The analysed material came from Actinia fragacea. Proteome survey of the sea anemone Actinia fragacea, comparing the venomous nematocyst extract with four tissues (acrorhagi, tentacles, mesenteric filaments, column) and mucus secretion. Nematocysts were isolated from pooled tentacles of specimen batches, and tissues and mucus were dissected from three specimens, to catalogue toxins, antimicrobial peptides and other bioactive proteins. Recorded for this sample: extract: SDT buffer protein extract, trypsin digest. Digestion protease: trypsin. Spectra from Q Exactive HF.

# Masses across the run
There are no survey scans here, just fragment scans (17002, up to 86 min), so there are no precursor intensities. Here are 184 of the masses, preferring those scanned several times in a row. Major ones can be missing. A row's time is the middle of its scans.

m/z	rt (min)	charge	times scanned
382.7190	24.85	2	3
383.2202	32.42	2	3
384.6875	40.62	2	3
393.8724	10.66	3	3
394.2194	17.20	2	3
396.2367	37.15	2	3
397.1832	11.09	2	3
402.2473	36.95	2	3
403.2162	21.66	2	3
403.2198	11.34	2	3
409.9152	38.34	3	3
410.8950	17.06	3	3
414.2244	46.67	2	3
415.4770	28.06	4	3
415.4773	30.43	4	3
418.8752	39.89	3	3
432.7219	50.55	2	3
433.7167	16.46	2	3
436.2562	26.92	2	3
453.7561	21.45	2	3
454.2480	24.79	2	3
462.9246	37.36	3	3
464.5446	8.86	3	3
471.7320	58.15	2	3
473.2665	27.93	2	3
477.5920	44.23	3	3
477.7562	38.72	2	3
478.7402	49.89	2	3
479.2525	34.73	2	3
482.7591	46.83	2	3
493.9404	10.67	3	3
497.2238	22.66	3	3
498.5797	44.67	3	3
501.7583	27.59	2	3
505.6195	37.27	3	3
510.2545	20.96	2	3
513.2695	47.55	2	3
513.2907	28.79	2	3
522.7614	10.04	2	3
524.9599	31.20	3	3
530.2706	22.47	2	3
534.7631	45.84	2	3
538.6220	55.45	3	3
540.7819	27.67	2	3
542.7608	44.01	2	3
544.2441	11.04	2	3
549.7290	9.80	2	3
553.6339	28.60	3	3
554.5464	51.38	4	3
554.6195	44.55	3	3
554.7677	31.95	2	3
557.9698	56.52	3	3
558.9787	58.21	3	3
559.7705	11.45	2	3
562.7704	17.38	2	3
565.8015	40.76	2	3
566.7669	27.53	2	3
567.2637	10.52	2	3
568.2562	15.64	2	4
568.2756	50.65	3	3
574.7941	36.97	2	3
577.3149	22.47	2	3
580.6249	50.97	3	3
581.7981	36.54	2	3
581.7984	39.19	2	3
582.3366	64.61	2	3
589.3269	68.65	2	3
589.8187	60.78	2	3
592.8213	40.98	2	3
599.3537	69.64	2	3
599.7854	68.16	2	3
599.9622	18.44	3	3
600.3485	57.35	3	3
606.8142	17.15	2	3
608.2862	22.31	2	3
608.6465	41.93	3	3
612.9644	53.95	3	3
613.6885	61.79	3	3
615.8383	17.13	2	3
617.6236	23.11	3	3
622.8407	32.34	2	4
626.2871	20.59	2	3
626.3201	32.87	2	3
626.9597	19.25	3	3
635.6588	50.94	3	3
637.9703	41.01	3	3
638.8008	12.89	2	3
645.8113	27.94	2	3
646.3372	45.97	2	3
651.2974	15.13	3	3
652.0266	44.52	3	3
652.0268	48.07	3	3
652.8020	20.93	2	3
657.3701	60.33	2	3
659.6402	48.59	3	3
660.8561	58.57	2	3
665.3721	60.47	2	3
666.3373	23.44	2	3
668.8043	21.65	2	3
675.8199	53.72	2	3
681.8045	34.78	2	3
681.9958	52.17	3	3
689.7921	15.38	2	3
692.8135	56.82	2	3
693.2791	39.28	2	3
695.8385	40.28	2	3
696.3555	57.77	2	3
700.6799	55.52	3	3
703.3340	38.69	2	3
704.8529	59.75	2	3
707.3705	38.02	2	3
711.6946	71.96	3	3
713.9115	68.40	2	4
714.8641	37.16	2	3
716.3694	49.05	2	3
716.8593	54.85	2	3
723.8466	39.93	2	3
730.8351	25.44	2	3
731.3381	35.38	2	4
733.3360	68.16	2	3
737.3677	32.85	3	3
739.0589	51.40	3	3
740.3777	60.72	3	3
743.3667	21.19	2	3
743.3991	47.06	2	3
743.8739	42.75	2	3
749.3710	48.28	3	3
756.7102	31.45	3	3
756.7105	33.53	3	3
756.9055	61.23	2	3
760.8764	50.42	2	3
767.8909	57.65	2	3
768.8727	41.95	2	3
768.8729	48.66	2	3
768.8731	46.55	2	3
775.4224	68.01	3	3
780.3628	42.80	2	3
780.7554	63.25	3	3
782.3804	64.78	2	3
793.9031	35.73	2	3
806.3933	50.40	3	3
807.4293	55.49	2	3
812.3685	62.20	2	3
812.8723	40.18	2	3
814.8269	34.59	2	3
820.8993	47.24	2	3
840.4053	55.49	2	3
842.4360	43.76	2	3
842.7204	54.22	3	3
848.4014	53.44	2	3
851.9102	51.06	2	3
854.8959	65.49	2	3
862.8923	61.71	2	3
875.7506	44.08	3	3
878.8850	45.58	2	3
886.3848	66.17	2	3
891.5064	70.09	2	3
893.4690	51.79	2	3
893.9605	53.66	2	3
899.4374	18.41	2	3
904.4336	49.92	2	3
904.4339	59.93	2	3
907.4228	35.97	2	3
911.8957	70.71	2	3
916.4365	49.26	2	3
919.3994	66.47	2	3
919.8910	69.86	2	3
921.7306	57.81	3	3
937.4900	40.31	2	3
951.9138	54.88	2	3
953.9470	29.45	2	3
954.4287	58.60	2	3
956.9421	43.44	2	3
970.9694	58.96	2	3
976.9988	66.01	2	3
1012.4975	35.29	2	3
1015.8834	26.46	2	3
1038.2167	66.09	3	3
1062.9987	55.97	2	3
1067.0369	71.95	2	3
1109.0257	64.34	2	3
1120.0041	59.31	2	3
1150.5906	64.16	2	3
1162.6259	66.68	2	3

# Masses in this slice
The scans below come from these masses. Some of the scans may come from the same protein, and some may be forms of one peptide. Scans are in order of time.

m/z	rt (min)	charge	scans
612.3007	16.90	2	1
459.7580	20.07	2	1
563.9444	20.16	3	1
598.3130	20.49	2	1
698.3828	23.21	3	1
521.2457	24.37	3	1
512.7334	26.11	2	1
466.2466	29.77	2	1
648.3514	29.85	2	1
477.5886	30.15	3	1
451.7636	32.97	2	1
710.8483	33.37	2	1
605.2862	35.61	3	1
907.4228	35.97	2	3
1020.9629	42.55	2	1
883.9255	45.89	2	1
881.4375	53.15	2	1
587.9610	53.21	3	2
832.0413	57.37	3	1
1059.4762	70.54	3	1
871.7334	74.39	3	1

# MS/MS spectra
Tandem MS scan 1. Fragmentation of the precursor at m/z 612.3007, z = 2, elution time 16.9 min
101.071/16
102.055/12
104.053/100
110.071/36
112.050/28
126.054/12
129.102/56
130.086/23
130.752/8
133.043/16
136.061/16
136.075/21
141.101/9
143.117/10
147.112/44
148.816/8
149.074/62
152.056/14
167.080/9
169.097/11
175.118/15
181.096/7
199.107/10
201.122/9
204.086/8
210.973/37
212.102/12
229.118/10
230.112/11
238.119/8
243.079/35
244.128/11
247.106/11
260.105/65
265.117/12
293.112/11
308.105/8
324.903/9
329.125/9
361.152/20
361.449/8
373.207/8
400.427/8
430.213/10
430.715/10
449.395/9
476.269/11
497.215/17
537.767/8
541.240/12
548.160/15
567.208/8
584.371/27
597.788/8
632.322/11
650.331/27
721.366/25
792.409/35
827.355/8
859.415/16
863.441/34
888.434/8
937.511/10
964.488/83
Annotated peaks: 147.112 (y1), 476.269 (y4), 650.331 (y6), 721.366 (y7), 792.409 (y8), 863.441 (y9), 964.488 (y10), 260.105 (b2), 361.152 (b3), 129.102 (y1-H2O), 130.086 (y1-NH3), 632.322 (y6-H2O), 537.767 (y11-H2O++), 243.079 (b2-NH3), 201.122 (int SL), 212.102 (int QT-H2O), 230.112 (int QT), 244.128 (int TAA), 101.071 (Imm-Q), 102.055 (Imm-E), 104.053 (Imm-M)
Candidate: MQTAAASSSLEK
How sure: 99%

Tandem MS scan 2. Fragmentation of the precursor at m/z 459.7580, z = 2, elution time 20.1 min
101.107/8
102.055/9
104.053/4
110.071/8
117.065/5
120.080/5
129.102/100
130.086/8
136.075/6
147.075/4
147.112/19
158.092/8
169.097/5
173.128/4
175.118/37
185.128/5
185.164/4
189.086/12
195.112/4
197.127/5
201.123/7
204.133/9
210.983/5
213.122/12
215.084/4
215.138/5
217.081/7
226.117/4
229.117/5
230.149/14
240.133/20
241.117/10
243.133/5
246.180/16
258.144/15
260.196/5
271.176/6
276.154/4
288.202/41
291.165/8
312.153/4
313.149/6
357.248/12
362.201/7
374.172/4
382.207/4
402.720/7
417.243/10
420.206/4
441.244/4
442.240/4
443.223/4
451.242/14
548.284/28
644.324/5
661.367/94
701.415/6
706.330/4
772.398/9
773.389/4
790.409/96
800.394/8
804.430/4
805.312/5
Annotated peaks: 175.118 (y1), 288.202 (y2), 417.243 (y3), 548.284 (y4), 661.367 (y5), 790.409 (y6), 258.144 (b2), 158.092 (y1-NH3), 271.176 (y2-NH3), 772.398 (y6-H2O), 773.389 (y6-NH3), 240.133 (b2-H2O), 241.117 (b2-NH3), 101.107 (a1), 230.149 (a2), 451.242 (precursor-NH3++), 215.138 (int EL-CO), 243.133 (int EL), 374.172 (int ELM), 102.055 (Imm-E), 104.053 (Imm-M)
Candidate: KELMELR
How sure: 99%

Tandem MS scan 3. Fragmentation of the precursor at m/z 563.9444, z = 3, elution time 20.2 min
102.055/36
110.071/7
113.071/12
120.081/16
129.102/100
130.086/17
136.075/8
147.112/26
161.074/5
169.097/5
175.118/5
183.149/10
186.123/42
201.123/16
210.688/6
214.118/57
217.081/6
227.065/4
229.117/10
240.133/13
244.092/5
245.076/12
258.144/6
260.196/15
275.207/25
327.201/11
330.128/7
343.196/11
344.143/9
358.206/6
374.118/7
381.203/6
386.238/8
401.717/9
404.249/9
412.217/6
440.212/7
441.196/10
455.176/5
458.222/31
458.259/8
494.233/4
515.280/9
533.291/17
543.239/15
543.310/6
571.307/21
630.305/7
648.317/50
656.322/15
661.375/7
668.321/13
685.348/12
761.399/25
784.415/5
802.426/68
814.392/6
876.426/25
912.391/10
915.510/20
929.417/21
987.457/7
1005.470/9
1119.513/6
Annotated peaks: 147.112 (y1), 275.207 (y2), 404.249 (y3), 533.291 (y4), 648.317 (y5), 761.399 (y6), 381.203 (y6++), 876.426 (y7), 1005.470 (y8), 1119.513 (y9), 343.196 (b3), 458.222 (b4), 571.307 (b5), 685.348 (b6), 814.392 (b7), 929.417 (b8), 129.102 (y1-H2O), 130.086 (y1-NH3), 386.238 (y3-H2O), 515.280 (y4-H2O), 258.144 (y4-H2O++), 630.305 (y5-H2O), 987.457 (y8-H2O), 494.233 (y8-H2O++), 440.212 (b4-H2O), 441.196 (b4-NH3), 668.321 (b6-NH3), 912.391 (b8-NH3), 543.310 (a5), 201.123 (int DL-CO), 217.081 (int ED-CO), 227.065 (int ED-H2O), 229.117 (int DL), 244.092 (int NE), 245.076 (int ED), 330.128 (int VDD), 344.143 (int DDL), 374.118 (int DEE), 102.055 (Imm-E)
Candidate: KVDDLNEDLDEEKK
How sure: 99%

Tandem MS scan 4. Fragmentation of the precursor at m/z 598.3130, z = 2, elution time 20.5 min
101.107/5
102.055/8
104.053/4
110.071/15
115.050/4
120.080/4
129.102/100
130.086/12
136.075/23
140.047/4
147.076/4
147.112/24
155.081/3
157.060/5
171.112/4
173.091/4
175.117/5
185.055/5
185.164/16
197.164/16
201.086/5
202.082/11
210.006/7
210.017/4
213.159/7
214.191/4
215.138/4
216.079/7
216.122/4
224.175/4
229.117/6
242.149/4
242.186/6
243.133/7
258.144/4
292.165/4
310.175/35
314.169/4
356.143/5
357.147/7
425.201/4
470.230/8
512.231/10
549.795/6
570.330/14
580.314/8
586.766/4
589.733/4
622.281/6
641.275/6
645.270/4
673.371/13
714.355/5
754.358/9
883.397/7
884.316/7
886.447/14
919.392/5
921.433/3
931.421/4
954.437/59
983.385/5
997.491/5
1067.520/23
Annotated peaks: none made
Candidate: unknown

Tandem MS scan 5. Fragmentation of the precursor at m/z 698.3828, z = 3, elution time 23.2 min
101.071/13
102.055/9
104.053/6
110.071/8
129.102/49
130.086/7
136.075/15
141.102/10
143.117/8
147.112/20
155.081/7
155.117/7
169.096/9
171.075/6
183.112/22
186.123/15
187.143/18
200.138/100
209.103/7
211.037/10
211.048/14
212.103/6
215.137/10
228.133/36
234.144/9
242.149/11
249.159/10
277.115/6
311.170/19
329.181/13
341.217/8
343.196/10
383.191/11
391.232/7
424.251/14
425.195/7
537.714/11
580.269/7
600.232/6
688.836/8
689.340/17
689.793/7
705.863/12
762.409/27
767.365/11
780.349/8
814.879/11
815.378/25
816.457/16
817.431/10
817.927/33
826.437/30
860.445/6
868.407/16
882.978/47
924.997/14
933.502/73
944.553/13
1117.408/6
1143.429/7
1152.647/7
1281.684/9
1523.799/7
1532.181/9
Annotated peaks: 147.112 (y1), 816.457 (y7), 944.553 (y8), 1152.647 (y10), 1281.684 (y11), 705.863 (y12++), 1523.799 (y13), 762.409 (y13++), 826.437 (y14++), 882.978 (y15++), 933.502 (y16++), 228.133 (b2), 329.181 (b3), 129.102 (y1-H2O), 130.086 (y1-NH3), 817.431 (y14-H2O++), 817.927 (y14-NH3++), 924.997 (y16-NH3++), 311.170 (b3-H2O), 424.251 (b4-H2O), 200.138 (a2), 186.123 (int KG), 187.143 (int LT-CO), 209.103 (int AH), 215.137 (int LT), 242.149 (int IQ), 343.196 (int TIQ), 101.071 (Imm-Q), 102.055 (Imm-E), 110.071 (Imm-H)
Candidate: NLTIQLEEAHKGNEQLKK
How sure: 99%

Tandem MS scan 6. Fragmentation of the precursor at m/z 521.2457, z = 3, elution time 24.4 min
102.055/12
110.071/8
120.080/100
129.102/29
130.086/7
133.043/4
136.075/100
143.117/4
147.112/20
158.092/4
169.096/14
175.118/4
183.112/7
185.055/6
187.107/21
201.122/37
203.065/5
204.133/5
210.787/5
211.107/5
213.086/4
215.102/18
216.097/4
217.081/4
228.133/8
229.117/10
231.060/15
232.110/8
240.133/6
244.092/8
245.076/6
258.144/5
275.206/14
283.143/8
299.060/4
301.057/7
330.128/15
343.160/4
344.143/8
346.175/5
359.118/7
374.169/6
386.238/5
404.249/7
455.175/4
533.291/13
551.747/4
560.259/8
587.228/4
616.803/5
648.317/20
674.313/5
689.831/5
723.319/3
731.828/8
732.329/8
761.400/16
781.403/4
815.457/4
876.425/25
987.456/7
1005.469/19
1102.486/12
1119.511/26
Relative to scan 3, this peptide measures about 128.10 Da lighter. Shared peaks include scan 3's y2, y3, y4, y5, y6, y7, y8 and y9. Shifted by that mass: scan 3's b3 to 215.102 (b2 here), b4 to 330.128 (b3 here).
Annotated peaks: 147.112 (y1), 275.206 (y2), 404.249 (y3), 533.291 (y4), 648.317 (y5), 761.400 (y6), 876.425 (y7), 1005.469 (y8), 1119.511 (y9), 560.259 (y9++), 616.803 (y10++), 674.313 (y11++), 731.828 (y12++), 215.102 (b2), 330.128 (b3), 129.102 (y1-H2O), 130.086 (y1-NH3), 386.238 (y3-H2O), 258.144 (y4-H2O++), 987.456 (y8-H2O), 1102.486 (y9-NH3), 551.747 (y9-NH3++), 723.319 (y12-NH3++), 187.107 (a2), 343.160 (int DLN), 344.143 (int DDL), 359.118 (int NED), 102.055 (Imm-E), 732.329 (y12++ isotope)
Candidate: VDDLNEDLDEEKK
How sure: 99%

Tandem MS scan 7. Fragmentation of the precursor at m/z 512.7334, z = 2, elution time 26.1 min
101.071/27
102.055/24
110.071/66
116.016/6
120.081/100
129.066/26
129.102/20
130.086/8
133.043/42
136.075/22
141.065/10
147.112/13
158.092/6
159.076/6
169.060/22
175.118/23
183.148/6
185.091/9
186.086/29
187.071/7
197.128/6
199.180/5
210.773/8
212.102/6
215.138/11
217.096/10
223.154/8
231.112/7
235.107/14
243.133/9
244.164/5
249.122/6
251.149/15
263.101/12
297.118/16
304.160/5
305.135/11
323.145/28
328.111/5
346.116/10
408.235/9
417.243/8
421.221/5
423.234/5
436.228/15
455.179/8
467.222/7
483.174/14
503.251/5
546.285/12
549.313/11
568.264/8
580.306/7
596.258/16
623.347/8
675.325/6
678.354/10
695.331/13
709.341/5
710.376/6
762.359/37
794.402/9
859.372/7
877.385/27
Annotated peaks: 175.118 (y1), 304.160 (y2), 417.243 (y3), 546.285 (y4), 675.325 (y5), 762.359 (y6), 877.385 (y7), 263.101 (b2), 158.092 (y1-NH3), 859.372 (y7-H2O), 235.107 (a2), 102.055 (Imm-E), 120.081 (Imm-F)
Candidate: FDSEELER
How sure: 99%

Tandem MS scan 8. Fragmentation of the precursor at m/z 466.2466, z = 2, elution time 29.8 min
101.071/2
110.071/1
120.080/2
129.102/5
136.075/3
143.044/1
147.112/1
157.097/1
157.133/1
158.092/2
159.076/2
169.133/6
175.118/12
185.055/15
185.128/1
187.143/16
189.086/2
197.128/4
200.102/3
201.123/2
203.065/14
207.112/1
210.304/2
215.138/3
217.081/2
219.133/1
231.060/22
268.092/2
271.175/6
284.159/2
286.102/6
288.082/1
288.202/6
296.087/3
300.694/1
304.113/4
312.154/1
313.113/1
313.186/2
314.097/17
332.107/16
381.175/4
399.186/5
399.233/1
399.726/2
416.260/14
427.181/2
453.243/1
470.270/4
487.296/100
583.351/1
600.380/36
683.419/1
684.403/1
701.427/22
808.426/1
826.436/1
Annotated peaks: 175.118 (y1), 288.202 (y2), 416.260 (y3), 487.296 (y4), 600.380 (y5), 300.694 (y5++), 701.427 (y6), 231.060 (b2), 332.107 (b3), 158.092 (y1-NH3), 271.175 (y2-NH3), 399.233 (y3-NH3), 470.270 (y4-NH3), 583.351 (y5-NH3), 683.419 (y6-H2O), 684.403 (y6-NH3), 399.726 (y7-H2O++), 314.097 (b3-H2O), 427.181 (b4-H2O), 203.065 (a2), 304.113 (a3), 157.133 (int IA-CO), 185.128 (int IA), 187.143 (int TI-CO), 189.086 (int DT-CO), 197.128 (int TI-H2O), 200.102 (int AQ), 215.138 (int TI), 217.081 (int DT), 313.186 (int IAQ), 101.071 (Imm-Q)
Candidate: DDTIAQLR
How sure: 99%

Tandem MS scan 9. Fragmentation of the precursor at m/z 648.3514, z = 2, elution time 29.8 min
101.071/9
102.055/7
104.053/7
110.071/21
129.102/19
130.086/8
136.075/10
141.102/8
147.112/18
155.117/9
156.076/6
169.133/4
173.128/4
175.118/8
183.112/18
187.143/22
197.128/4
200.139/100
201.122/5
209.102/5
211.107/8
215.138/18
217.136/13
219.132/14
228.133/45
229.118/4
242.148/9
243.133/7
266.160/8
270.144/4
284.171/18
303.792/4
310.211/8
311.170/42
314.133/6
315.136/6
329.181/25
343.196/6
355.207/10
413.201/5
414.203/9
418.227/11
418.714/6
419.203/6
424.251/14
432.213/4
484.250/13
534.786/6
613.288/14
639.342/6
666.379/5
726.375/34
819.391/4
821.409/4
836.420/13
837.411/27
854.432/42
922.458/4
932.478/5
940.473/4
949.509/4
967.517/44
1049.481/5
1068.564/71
Relative to scan 5, the neutral mass is about 797.44 Da lighter. Shared peaks include that scan's b2, b3 and y1. Moved by the same mass, divided by the ion's charge: scan 5's y10 to 355.207 (y3 here), y11 to 484.250 (y4 here), y13 to 726.375 (y6 here), y16++ to 534.786 (y9++ here).
Annotated peaks: 147.112 (y1), 284.171 (y2), 355.207 (y3), 484.250 (y4), 613.288 (y5), 726.375 (y6), 854.432 (y7), 967.517 (y8), 1068.564 (y9), 534.786 (y9++), 228.133 (b2), 329.181 (b3), 129.102 (y1-H2O), 130.086 (y1-NH3), 266.160 (y2-H2O), 836.420 (y7-H2O), 837.411 (y7-NH3), 418.714 (y7-H2O++), 419.203 (y7-NH3++), 949.509 (y8-H2O), 211.107 (b2-NH3), 311.170 (b3-H2O), 424.251 (b4-H2O), 666.379 (b6-NH3), 200.139 (a2), 639.342 (precursor-H2O++), 187.143 (int LT-CO), 197.128 (int LT-H2O), 209.102 (int AH), 215.138 (int LT), 242.148 (int IQ), 243.133 (int LE), 343.196 (int TIQ), 101.071 (Imm-Q), 102.055 (Imm-E), 110.071 (Imm-H)
Candidate: NLTIQLEEAHK
How sure: 99%

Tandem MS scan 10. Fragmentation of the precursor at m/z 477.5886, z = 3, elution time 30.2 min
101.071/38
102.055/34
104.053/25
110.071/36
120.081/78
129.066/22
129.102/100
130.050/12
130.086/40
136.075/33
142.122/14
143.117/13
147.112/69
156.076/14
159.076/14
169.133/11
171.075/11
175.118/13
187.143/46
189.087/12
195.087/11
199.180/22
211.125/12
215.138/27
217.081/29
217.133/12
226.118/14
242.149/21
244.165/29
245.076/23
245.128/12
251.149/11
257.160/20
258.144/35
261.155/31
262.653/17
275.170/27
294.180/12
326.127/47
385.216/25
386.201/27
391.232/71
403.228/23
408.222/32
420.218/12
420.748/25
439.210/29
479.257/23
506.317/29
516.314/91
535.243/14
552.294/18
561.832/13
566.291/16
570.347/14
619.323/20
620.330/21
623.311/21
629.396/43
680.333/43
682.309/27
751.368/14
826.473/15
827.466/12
Annotated peaks: 147.112 (y1), 275.170 (y2), 403.228 (y3), 516.314 (y4), 629.396 (y5), 215.138 (b2), 129.102 (y1-H2O), 130.086 (y1-NH3), 257.160 (y2-H2O), 258.144 (y2-NH3), 385.216 (y3-H2O), 386.201 (y3-NH3), 826.473 (y7-H2O), 827.466 (y7-NH3), 187.143 (a2), 101.071 (Imm-Q), 102.055 (Imm-E)
Candidate: LTDEQNTLLQQK
How sure: 99%

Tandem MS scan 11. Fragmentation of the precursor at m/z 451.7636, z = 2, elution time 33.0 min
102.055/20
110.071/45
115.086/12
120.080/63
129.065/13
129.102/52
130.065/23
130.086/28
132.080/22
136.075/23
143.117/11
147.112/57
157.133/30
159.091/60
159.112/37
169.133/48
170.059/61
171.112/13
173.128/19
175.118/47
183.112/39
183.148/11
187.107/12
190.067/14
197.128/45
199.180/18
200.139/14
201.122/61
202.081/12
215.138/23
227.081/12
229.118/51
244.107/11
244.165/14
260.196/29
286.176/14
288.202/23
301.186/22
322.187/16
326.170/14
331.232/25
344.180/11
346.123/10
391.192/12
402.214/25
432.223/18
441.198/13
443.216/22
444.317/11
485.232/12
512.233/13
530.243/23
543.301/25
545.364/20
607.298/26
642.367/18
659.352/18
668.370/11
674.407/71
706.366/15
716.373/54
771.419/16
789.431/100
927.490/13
Annotated peaks: 147.112 (y1), 260.196 (y2), 331.232 (y3), 444.317 (y4), 545.364 (y5), 674.407 (y6), 789.431 (y7), 229.118 (b2), 129.102 (y1-H2O), 130.086 (y1-NH3), 771.419 (y7-H2O), 441.198 (b4-H2O), 201.122 (a2), 286.176 (int TLA), 326.170 (int ETL-H2O), 344.180 (int ETL), 346.123 (int DET), 102.055 (Imm-E)
Candidate: LDETLAIK
How sure: 99%

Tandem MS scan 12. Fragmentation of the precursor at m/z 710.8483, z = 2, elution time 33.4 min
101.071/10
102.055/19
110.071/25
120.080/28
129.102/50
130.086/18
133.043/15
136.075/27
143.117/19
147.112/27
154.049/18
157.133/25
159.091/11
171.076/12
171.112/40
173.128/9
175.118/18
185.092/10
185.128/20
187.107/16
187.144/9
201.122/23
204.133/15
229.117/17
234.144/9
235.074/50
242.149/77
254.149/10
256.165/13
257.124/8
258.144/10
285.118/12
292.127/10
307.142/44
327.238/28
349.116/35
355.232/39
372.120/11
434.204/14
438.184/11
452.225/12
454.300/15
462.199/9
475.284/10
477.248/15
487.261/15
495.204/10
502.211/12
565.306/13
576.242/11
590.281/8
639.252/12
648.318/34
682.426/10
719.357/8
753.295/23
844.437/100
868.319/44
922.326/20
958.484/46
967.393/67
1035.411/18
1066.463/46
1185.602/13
Annotated peaks: 147.112 (y1), 307.142 (y2), 438.184 (y3), 495.204 (y4), 639.252 (y6), 753.295 (y7), 868.319 (y8), 967.393 (y9), 1066.463 (y10), 590.281 (y11++), 171.112 (b2), 242.149 (b3), 355.232 (b4), 454.300 (b5), 129.102 (y1-H2O), 130.086 (y1-NH3), 143.117 (a2), 327.238 (a4), 256.165 (int AAL), 133.043 (Imm-C(cam))
Candidate: VAALVVDNGSGMC(cam)K
How sure: 99%

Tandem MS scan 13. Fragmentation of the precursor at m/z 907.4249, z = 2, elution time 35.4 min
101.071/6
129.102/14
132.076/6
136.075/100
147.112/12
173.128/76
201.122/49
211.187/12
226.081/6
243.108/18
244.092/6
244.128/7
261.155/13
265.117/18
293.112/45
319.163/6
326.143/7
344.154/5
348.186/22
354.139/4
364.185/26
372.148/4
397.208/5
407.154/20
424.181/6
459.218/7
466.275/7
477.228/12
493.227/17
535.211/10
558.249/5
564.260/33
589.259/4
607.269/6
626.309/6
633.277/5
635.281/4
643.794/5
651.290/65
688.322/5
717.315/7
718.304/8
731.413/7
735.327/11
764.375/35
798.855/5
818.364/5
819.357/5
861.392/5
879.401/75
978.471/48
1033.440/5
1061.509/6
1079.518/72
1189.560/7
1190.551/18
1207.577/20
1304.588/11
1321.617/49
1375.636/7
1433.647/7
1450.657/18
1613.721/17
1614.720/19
Annotated peaks: 147.112 (y1), 261.155 (y2), 348.186 (y3), 477.228 (y4), 564.260 (y5), 651.290 (y6), 764.375 (y7), 879.401 (y8), 978.471 (y9), 1079.518 (y10), 1207.577 (y11), 1321.617 (y12), 1450.657 (y13), 1613.721 (y14), 201.122 (b2), 364.185 (b3), 493.227 (b4), 607.269 (b5), 735.327 (b6), 129.102 (y1-H2O), 244.128 (y2-NH3), 459.218 (y4-H2O), 633.277 (y6-H2O), 861.392 (y8-H2O), 1061.509 (y10-H2O), 1189.560 (y11-H2O), 1190.551 (y11-NH3), 1304.588 (y12-NH3), 798.855 (y14-NH3++), 589.259 (b5-H2O), 717.315 (b6-H2O), 718.304 (b6-NH3), 818.364 (b7-H2O), 1033.440 (b9-NH3), 173.128 (a2), 226.081 (int EN-H2O), 243.108 (int NQ), 244.092 (int EN), 265.117 (int YE-CO), 293.112 (int YE), 326.143 (int NQT-H2O), 344.154 (int NQT), 354.139 (int ENQ-H2O), 372.148 (int ENQ), 407.154 (int YEN), 535.211 (int YENQ), 101.071 (Imm-Q), 136.075 (Imm-Y), 1614.720 (y14 isotope)
Candidate: SIYENQTVDLSSESNK
How sure: 99%

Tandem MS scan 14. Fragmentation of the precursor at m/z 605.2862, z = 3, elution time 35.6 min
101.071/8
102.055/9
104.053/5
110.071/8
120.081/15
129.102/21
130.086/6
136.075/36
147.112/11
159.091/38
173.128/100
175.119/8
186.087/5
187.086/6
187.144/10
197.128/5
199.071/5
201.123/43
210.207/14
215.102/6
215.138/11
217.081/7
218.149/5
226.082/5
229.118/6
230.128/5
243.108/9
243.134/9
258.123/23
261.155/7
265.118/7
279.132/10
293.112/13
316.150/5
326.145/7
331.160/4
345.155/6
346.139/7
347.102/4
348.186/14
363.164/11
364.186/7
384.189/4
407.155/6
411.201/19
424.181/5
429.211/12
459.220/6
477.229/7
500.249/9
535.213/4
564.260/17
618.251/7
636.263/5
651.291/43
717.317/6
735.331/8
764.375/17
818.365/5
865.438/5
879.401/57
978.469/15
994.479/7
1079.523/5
The same neutral mass as scan 13, at another charge and at about the same time. The peaks in common include scan 13's y3, y4, y5, y6, y7, y8, y9 and y10.
Annotated peaks: 147.112 (y1), 261.155 (y2), 348.186 (y3), 477.229 (y4), 564.260 (y5), 651.291 (y6), 764.375 (y7), 879.401 (y8), 978.469 (y9), 1079.523 (y10), 201.123 (b2), 364.186 (b3), 735.331 (b6), 129.102 (y1-H2O), 130.086 (y1-NH3), 331.160 (y3-NH3), 459.220 (y4-H2O), 717.317 (b6-H2O), 818.365 (b7-H2O), 173.128 (a2), 199.071 (int SE-H2O), 215.102 (int VD), 217.081 (int SE), 229.118 (int DL), 243.108 (int NQ), 265.118 (int YE-CO), 293.112 (int YE), 316.150 (int TVD), 407.155 (int YEN), 535.213 (int YENQ), 101.071 (Imm-Q), 102.055 (Imm-E), 136.075 (Imm-Y)
Candidate: SIYENQTVDLSSESNK
How sure: 99%

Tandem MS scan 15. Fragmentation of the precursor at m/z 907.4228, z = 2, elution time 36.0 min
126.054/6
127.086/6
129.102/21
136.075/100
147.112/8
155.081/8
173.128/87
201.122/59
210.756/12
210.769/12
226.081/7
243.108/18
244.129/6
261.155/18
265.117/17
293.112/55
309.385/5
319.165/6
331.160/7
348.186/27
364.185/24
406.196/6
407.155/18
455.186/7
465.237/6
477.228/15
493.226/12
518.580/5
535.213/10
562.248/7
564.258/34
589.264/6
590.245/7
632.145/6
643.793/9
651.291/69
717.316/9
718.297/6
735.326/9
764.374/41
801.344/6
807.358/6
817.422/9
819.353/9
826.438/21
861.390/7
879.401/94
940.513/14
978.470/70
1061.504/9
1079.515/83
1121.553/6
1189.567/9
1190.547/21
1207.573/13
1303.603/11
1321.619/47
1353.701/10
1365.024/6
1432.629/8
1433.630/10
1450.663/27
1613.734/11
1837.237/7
The same precursor as scan 13. The peaks in common include scan 13's y7, y8, y9, y10, y11, y12, y13 and y14.
Annotated peaks: 147.112 (y1), 261.155 (y2), 348.186 (y3), 477.228 (y4), 564.258 (y5), 651.291 (y6), 764.374 (y7), 879.401 (y8), 978.470 (y9), 1079.515 (y10), 1207.573 (y11), 1321.619 (y12), 1450.663 (y13), 1613.734 (y14), 807.358 (y14++), 201.122 (b2), 364.185 (b3), 493.226 (b4), 735.326 (b6), 129.102 (y1-H2O), 244.129 (y2-NH3), 331.160 (y3-NH3), 861.390 (y8-H2O), 1061.504 (y10-H2O), 1189.567 (y11-H2O), 1190.547 (y11-NH3), 1303.603 (y12-H2O), 1433.630 (y13-NH3), 589.264 (b5-H2O), 590.245 (b5-NH3), 717.316 (b6-H2O), 718.297 (b6-NH3), 819.353 (b7-NH3), 173.128 (a2), 243.108 (int NQ), 265.117 (int YE-CO), 293.112 (int YE), 406.196 (int IYE), 407.155 (int YEN), 535.213 (int YENQ), 136.075 (Imm-Y)
Candidate: SIYENQTVDLSSESNK
How sure: 99%

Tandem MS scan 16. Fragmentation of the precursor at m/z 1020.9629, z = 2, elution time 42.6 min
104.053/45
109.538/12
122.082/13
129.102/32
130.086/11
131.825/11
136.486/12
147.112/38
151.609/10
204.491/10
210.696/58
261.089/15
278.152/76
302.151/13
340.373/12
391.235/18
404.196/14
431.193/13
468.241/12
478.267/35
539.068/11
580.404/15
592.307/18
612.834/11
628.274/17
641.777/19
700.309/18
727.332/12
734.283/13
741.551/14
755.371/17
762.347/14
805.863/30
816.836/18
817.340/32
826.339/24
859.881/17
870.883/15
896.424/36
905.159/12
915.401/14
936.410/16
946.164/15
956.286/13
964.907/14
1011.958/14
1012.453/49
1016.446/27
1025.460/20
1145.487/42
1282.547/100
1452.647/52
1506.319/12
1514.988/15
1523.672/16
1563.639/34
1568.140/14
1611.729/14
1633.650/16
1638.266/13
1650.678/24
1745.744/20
Annotated peaks: 147.112 (y1), 278.152 (y2), 391.235 (y3), 478.267 (y4), 592.307 (y5), 755.371 (y6), 915.401 (y7), 1016.446 (y8), 1145.487 (y9), 1282.547 (y10), 641.777 (y10++), 1452.647 (y12), 762.347 (y13++), 805.863 (y14++), 302.151 (b3), 431.193 (b4), 896.424 (b9), 1025.460 (b10), 1563.639 (b14), 1650.678 (b15), 129.102 (y1-H2O), 130.086 (y1-NH3), 628.274 (b7-H2O), 1633.650 (b15-NH3), 816.836 (b15-H2O++), 1745.744 (b16-H2O), 1011.958 (precursor-H2O++), 261.089 (int ME), 104.053 (Imm-M), 817.340 (b15-H2O++ isotope)
Candidate: LGMESAGIHETC(cam)YNSIMK
How sure: 99%

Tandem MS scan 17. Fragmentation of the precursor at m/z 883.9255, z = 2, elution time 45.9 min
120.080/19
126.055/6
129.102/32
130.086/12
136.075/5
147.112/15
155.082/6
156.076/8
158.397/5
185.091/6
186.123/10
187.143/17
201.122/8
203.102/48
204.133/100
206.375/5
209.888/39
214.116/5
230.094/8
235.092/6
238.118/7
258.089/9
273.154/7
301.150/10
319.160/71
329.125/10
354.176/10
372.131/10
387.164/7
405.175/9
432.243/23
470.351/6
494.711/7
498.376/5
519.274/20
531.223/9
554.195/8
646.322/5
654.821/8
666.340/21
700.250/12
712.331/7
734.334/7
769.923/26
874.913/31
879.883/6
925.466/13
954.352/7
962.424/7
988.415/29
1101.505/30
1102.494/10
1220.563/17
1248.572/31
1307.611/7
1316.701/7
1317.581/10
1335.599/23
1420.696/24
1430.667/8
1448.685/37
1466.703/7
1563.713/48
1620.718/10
Annotated peaks: 147.112 (y1), 204.133 (y2), 319.160 (y3), 432.243 (y4), 519.274 (y5), 666.340 (y6), 654.821 (y11++), 712.331 (y12++), 988.415 (b8), 494.711 (b8++), 1101.505 (b9), 1248.572 (b10), 1335.599 (b11), 1448.685 (b12), 1563.713 (b13), 1620.718 (b14), 129.102 (y1-H2O), 130.086 (y1-NH3), 186.123 (y2-H2O), 301.150 (y3-H2O), 1317.581 (b11-H2O), 1430.667 (b12-H2O), 187.143 (a2), 1307.611 (a11), 1420.696 (a12), 874.913 (precursor-H2O++), 201.122 (int SL), 120.080 (Imm-F)
Candidate: TIEDRDEEIFSLN(deam)GK
How sure: 99%

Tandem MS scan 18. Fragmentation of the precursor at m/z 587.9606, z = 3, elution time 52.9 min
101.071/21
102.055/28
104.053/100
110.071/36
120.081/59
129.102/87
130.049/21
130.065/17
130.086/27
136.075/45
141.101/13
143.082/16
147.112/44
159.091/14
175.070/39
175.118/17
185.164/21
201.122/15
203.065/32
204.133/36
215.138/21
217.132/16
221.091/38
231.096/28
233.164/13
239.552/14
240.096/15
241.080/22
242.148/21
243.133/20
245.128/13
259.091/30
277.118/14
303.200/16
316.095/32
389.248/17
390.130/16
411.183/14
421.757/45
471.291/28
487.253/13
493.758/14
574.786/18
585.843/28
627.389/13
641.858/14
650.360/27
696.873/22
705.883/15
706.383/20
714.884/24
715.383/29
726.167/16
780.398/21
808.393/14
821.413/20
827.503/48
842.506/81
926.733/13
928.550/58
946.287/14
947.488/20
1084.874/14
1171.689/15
Annotated peaks: 147.112 (y1), 204.133 (y2), 303.200 (y3), 471.291 (y5), 627.389 (y6), 827.503 (y8), 928.550 (y9), 585.843 (y11++), 650.360 (y12++), 714.884 (y13++), 780.398 (y14++), 203.065 (b2), 129.102 (y1-H2O), 130.086 (y1-NH3), 705.883 (y13-H2O++), 316.095 (b3-H2O), 175.070 (a2), 390.130 (int MEE), 102.055 (Imm-E), 104.053 (Imm-M), 706.383 (y13-H2O++ isotope), 715.383 (y13++ isotope)
Candidate: DSMEEELTSLRPAVGK
How sure: 99%

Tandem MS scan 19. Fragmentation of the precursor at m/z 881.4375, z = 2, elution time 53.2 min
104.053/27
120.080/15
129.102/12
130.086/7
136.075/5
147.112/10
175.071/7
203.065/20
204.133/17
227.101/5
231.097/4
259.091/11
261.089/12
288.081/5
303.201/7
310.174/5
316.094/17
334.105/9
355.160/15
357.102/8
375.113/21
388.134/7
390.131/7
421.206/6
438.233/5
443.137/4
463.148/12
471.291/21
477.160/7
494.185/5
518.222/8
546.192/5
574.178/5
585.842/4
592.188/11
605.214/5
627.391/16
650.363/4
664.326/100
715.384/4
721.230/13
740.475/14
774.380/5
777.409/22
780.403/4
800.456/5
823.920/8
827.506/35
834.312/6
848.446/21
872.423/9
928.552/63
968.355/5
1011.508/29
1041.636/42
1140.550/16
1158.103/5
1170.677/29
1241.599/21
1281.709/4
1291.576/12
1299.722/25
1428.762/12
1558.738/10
The same neutral mass as scan 18, in a different charge state and at about the same time. Shared peaks include scan 18's y3, y5, y6, y8, y9, y11++, y12++ and y14++.
Annotated peaks: 147.112 (y1), 204.133 (y2), 303.201 (y3), 471.291 (y5), 627.391 (y6), 740.475 (y7), 827.506 (y8), 928.552 (y9), 1041.636 (y10), 1170.677 (y11), 585.842 (y11++), 1299.722 (y12), 650.363 (y12++), 1428.762 (y13), 780.403 (y14++), 823.920 (y15++), 203.065 (b2), 334.105 (b3), 463.148 (b4), 592.188 (b5), 721.230 (b6), 834.312 (b7), 1291.576 (b11), 1558.738 (b14), 129.102 (y1-H2O), 130.086 (y1-NH3), 1281.709 (y12-H2O), 316.094 (b3-H2O), 574.178 (b5-H2O), 175.071 (a2), 872.423 (precursor-H2O++), 231.097 (int EE-CO), 259.091 (int EE), 261.089 (int ME), 388.134 (int EEE), 390.131 (int MEE), 477.160 (int SMEE), 104.053 (Imm-M)
Candidate: DSMEEELTSLRPAVGK
How sure: 99%
Apparently also in the isolation window: SDGDFTEYALPEQYK (2+, m/z 881.89): 310.174 (y2), 375.113 (b4), 438.233 (y3), 664.326 (y5), 777.409 (y6), 848.446 (y7), 1011.508 (y8), 1140.550 (y9), 1241.599 (y10)

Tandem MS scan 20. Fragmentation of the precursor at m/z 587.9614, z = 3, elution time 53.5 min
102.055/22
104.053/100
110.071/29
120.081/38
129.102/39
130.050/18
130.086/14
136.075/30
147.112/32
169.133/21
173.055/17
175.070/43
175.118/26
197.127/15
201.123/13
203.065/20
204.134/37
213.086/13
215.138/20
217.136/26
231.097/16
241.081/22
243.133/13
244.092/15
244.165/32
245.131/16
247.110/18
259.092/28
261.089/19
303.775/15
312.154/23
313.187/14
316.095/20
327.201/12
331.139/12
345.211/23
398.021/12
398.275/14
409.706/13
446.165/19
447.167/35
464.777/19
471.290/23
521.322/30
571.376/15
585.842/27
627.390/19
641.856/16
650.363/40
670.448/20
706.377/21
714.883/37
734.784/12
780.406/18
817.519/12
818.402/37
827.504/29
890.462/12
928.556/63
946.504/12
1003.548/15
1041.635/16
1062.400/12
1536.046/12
The same neutral mass as scan 19, in a different charge state and at about the same time. Shared peaks include that scan's y5, y6, y8, y9, y10, y11++, y12++ and y14++.
Annotated peaks: 147.112 (y1), 204.134 (y2), 471.290 (y5), 627.390 (y6), 827.504 (y8), 928.556 (y9), 464.777 (y9++), 1041.635 (y10), 521.322 (y10++), 585.842 (y11++), 650.363 (y12++), 714.883 (y13++), 780.406 (y14++), 203.065 (b2), 129.102 (y1-H2O), 130.086 (y1-NH3), 641.856 (y12-NH3++), 706.377 (y13-NH3++), 316.095 (b3-H2O), 175.070 (a2), 197.127 (int LT-H2O), 201.123 (int SL), 215.138 (int LT), 231.097 (int EE-CO), 241.081 (int EE-H2O), 243.133 (int EL), 259.092 (int EE), 261.089 (int ME), 102.055 (Imm-E), 104.053 (Imm-M)
Candidate: DSMEEELTSLRPAVGK
How sure: 99%

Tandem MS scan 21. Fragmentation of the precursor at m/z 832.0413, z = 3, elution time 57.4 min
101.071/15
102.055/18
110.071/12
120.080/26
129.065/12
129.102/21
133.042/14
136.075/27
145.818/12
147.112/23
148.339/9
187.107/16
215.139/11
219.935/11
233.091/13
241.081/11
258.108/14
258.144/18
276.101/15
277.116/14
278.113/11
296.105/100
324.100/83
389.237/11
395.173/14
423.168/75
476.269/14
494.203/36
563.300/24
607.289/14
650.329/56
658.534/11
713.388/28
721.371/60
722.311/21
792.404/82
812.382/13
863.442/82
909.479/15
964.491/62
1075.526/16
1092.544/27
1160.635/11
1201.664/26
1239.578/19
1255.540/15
Compared with scan 1, the neutral mass is about 1270.52 Da heavier. The peaks in common include scan 1's y1, y4, y6, y7, y8, y9 and y10.
Annotated peaks: 147.112 (y1), 389.237 (y3), 476.269 (y4), 563.300 (y5), 650.329 (y6), 721.371 (y7), 792.404 (y8), 863.442 (y9), 964.491 (y10), 1092.544 (y11), 1239.578 (y12), 324.100 (b2), 423.168 (b3), 494.203 (b4), 607.289 (b5), 722.311 (b6), 129.102 (y1-H2O), 258.144 (y2-H2O), 1075.526 (y11-NH3), 133.042 (a1), 296.105 (a2), 395.173 (a3), 258.108 (int EQ), 276.101 (int M(ox)Q), 277.116 (int FE), 101.071 (Imm-Q), 102.055 (Imm-E), 120.080 (Imm-F), 136.075 (Imm-Y)
Candidate: C(cam)YVALDFEQEM(ox)QTAAASSSLEK
How sure: 99%

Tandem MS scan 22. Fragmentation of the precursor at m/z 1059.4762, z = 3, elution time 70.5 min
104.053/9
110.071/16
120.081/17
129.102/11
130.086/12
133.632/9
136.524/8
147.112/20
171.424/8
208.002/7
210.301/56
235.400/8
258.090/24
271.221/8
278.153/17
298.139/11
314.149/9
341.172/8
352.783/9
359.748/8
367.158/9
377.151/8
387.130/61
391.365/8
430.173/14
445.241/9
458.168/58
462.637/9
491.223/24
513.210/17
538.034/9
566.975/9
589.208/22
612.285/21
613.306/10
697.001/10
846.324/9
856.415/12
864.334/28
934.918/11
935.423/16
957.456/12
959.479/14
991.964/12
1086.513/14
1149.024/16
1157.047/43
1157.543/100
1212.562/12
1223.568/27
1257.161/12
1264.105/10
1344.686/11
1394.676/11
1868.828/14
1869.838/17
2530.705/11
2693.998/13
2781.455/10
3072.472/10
Annotated peaks: 147.112 (y1), 278.153 (y2), 856.415 (y7), 957.456 (y8), 1086.513 (y9), 1223.568 (y10), 612.285 (y10++), 1868.828 (y17), 934.918 (y17++), 1157.047 (y21++), 258.090 (b2), 387.130 (b3), 458.168 (b4), 589.208 (b5), 864.334 (b7), 129.102 (y1-H2O), 130.086 (y1-NH3), 1212.562 (y22-NH3++), 846.324 (b7-H2O), 430.173 (a4), 298.139 (int PEA), 445.241 (int PSFL), 104.053 (Imm-M), 110.071 (Imm-H), 120.081 (Imm-F), 935.423 (y17++ isotope), 1157.543 (y21++ isotope), 1869.838 (y17 isotope)
Candidate: C(cam)PEAMFQPSFLGMESAGIHETTYNSIMK
How sure: 90%

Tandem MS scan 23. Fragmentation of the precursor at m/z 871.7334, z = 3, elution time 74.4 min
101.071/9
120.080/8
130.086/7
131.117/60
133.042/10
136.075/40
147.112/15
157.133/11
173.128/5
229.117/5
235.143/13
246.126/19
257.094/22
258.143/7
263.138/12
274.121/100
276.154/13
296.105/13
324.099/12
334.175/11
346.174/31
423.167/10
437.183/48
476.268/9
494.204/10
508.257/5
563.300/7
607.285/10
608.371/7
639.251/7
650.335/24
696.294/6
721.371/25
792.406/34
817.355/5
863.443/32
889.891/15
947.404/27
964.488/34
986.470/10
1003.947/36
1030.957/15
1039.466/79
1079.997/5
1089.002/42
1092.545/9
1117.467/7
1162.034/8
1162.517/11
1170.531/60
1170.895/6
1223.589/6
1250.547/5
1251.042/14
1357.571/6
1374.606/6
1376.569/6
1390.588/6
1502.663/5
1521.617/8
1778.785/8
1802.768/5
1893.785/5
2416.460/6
Against scan 1, this peptide measures about 1389.59 Da heavier. The peaks in common include that scan's y1, y4, y6, y7, y8, y9 and y10.
Annotated peaks: 147.112 (y1), 276.154 (y2), 476.268 (y4), 563.300 (y5), 650.335 (y6), 721.371 (y7), 792.406 (y8), 863.443 (y9), 964.488 (y10), 1092.545 (y11), 1223.589 (y12), 1374.606 (y13), 1502.663 (y14), 1778.785 (y16), 889.891 (y16++), 947.404 (y17++), 1003.947 (y18++), 1039.466 (y19++), 1089.002 (y20++), 1170.531 (y21++), 1250.547 (y22++), 274.121 (b2), 437.183 (b3), 607.285 (b5), 1390.588 (b11), 1521.617 (b12), 130.086 (y1-NH3), 258.143 (y2-H2O), 1357.571 (y13-NH3), 1030.957 (y19-NH3++), 1079.997 (y20-H2O++), 246.126 (a2), 229.117 (int LD), 235.143 (int YV-CO), 263.138 (int YV), 296.105 (int C(cam)Y-CO), 324.099 (int C(cam)Y), 334.175 (int YVA), 423.167 (int C(cam)YV), 494.204 (int C(cam)YVA), 101.071 (Imm-Q), 120.080 (Imm-F), 133.042 (Imm-C(cam)), 136.075 (Imm-Y), 1251.042 (y22++ isotope)
Candidate: LC(cam)YVALDFEQEMQTAAASSSLEK, carrying a sodium ion in place of a proton (+21.982 Da) at an undetermined site
How sure: 90%

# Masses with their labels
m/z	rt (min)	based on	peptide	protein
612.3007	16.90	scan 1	MQTAAASSSLEK	Actin, cytoplasmic-like (A0A6P8IJM9)
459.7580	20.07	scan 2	KELMELR	GRIP and coiled-coil domain-containing protein 2-like (A0A6P8IJG5)
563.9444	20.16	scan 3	KVDDLNEDLDEEKK	GRIP and coiled-coil domain-containing protein 2-like (A0A6P8IJG5)
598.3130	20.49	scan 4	unlabelled	-
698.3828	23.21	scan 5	NLTIQLEEAHKGNEQLKK	GRIP and coiled-coil domain-containing protein 2-like (A0A6P8IJG5)
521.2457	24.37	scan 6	VDDLNEDLDEEKK	GRIP and coiled-coil domain-containing protein 2-like (A0A6P8IJG5)
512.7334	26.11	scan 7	FDSEELER	GRIP and coiled-coil domain-containing protein 2-like (A0A6P8IJG5)
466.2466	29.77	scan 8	DDTIAQLR	GRIP and coiled-coil domain-containing protein 2-like (A0A6P8IJG5)
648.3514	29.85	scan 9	NLTIQLEEAHK	GRIP and coiled-coil domain-containing protein 2-like (A0A6P8IJG5)
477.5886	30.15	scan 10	LTDEQNTLLQQK	GRIP and coiled-coil domain-containing protein 2-like (A0A6P8IJG5)
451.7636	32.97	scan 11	LDETLAIK	GRIP and coiled-coil domain-containing protein 2-like (A0A6P8IJG5)
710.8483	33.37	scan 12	VAALVVDNGSGMC(cam)K	Actin, cytoplasmic-like (A0A6P8IJM9)
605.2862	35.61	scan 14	SIYENQTVDLSSESNK	GRIP and coiled-coil domain-containing protein 2-like (A0A6P8IJG5)
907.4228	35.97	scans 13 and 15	SIYENQTVDLSSESNK	GRIP and coiled-coil domain-containing protein 2-like (A0A6P8IJG5)
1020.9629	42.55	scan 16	LGMESAGIHETC(cam)YNSIMK	Actin, cytoplasmic-like (A0A6P8IJM9)
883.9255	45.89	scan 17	TIEDRDEEIFSLN(deam)GK	GRIP and coiled-coil domain-containing protein 2-like (A0A6P8IJG5)
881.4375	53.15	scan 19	DSMEEELTSLRPAVGK	GRIP and coiled-coil domain-containing protein 2-like (A0A6P8IJG5)
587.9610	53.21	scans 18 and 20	DSMEEELTSLRPAVGK	GRIP and coiled-coil domain-containing protein 2-like (A0A6P8IJG5)
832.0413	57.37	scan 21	C(cam)YVALDFEQEM(ox)QTAAASSSLEK	Actin, cytoplasmic-like (A0A6P8IJM9)
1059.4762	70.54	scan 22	C(cam)PEAMFQPSFLGMESAGIHETTYNSIMK	a variant or close relative of Actin, cytoplasmic-like (A0A6P8IJM9)
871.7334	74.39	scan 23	LC(cam)YVALDFEQEMQTAAASSSLEK with a sodium ion in place of a proton (+21.982 Da); the site is not settled	Actin, cytoplasmic-like (A0A6P8IJM9)

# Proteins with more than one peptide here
- Scans 1, 12, 16, 21, 22 and 23: 6 peptides of Actin, cytoplasmic-like (LOC116301916, A0A6P8IJM9, Actinia tenebrosa) or of its close relatives.
- Scans 2, 3, 5, 6, 7, 8, 9, 10, 11, 13, 14, 15, 17, 18, 19 and 20: 12 peptides of GRIP and coiled-coil domain-containing protein 2-like (LOC116301995, A0A6P8IJG5, Actinia tenebrosa). These scans cover residues 319-326, 396-413, 435-449, 515-526, 542-557, 567-573, 587-594, 596-609 and 768-791 of its 2836 residues.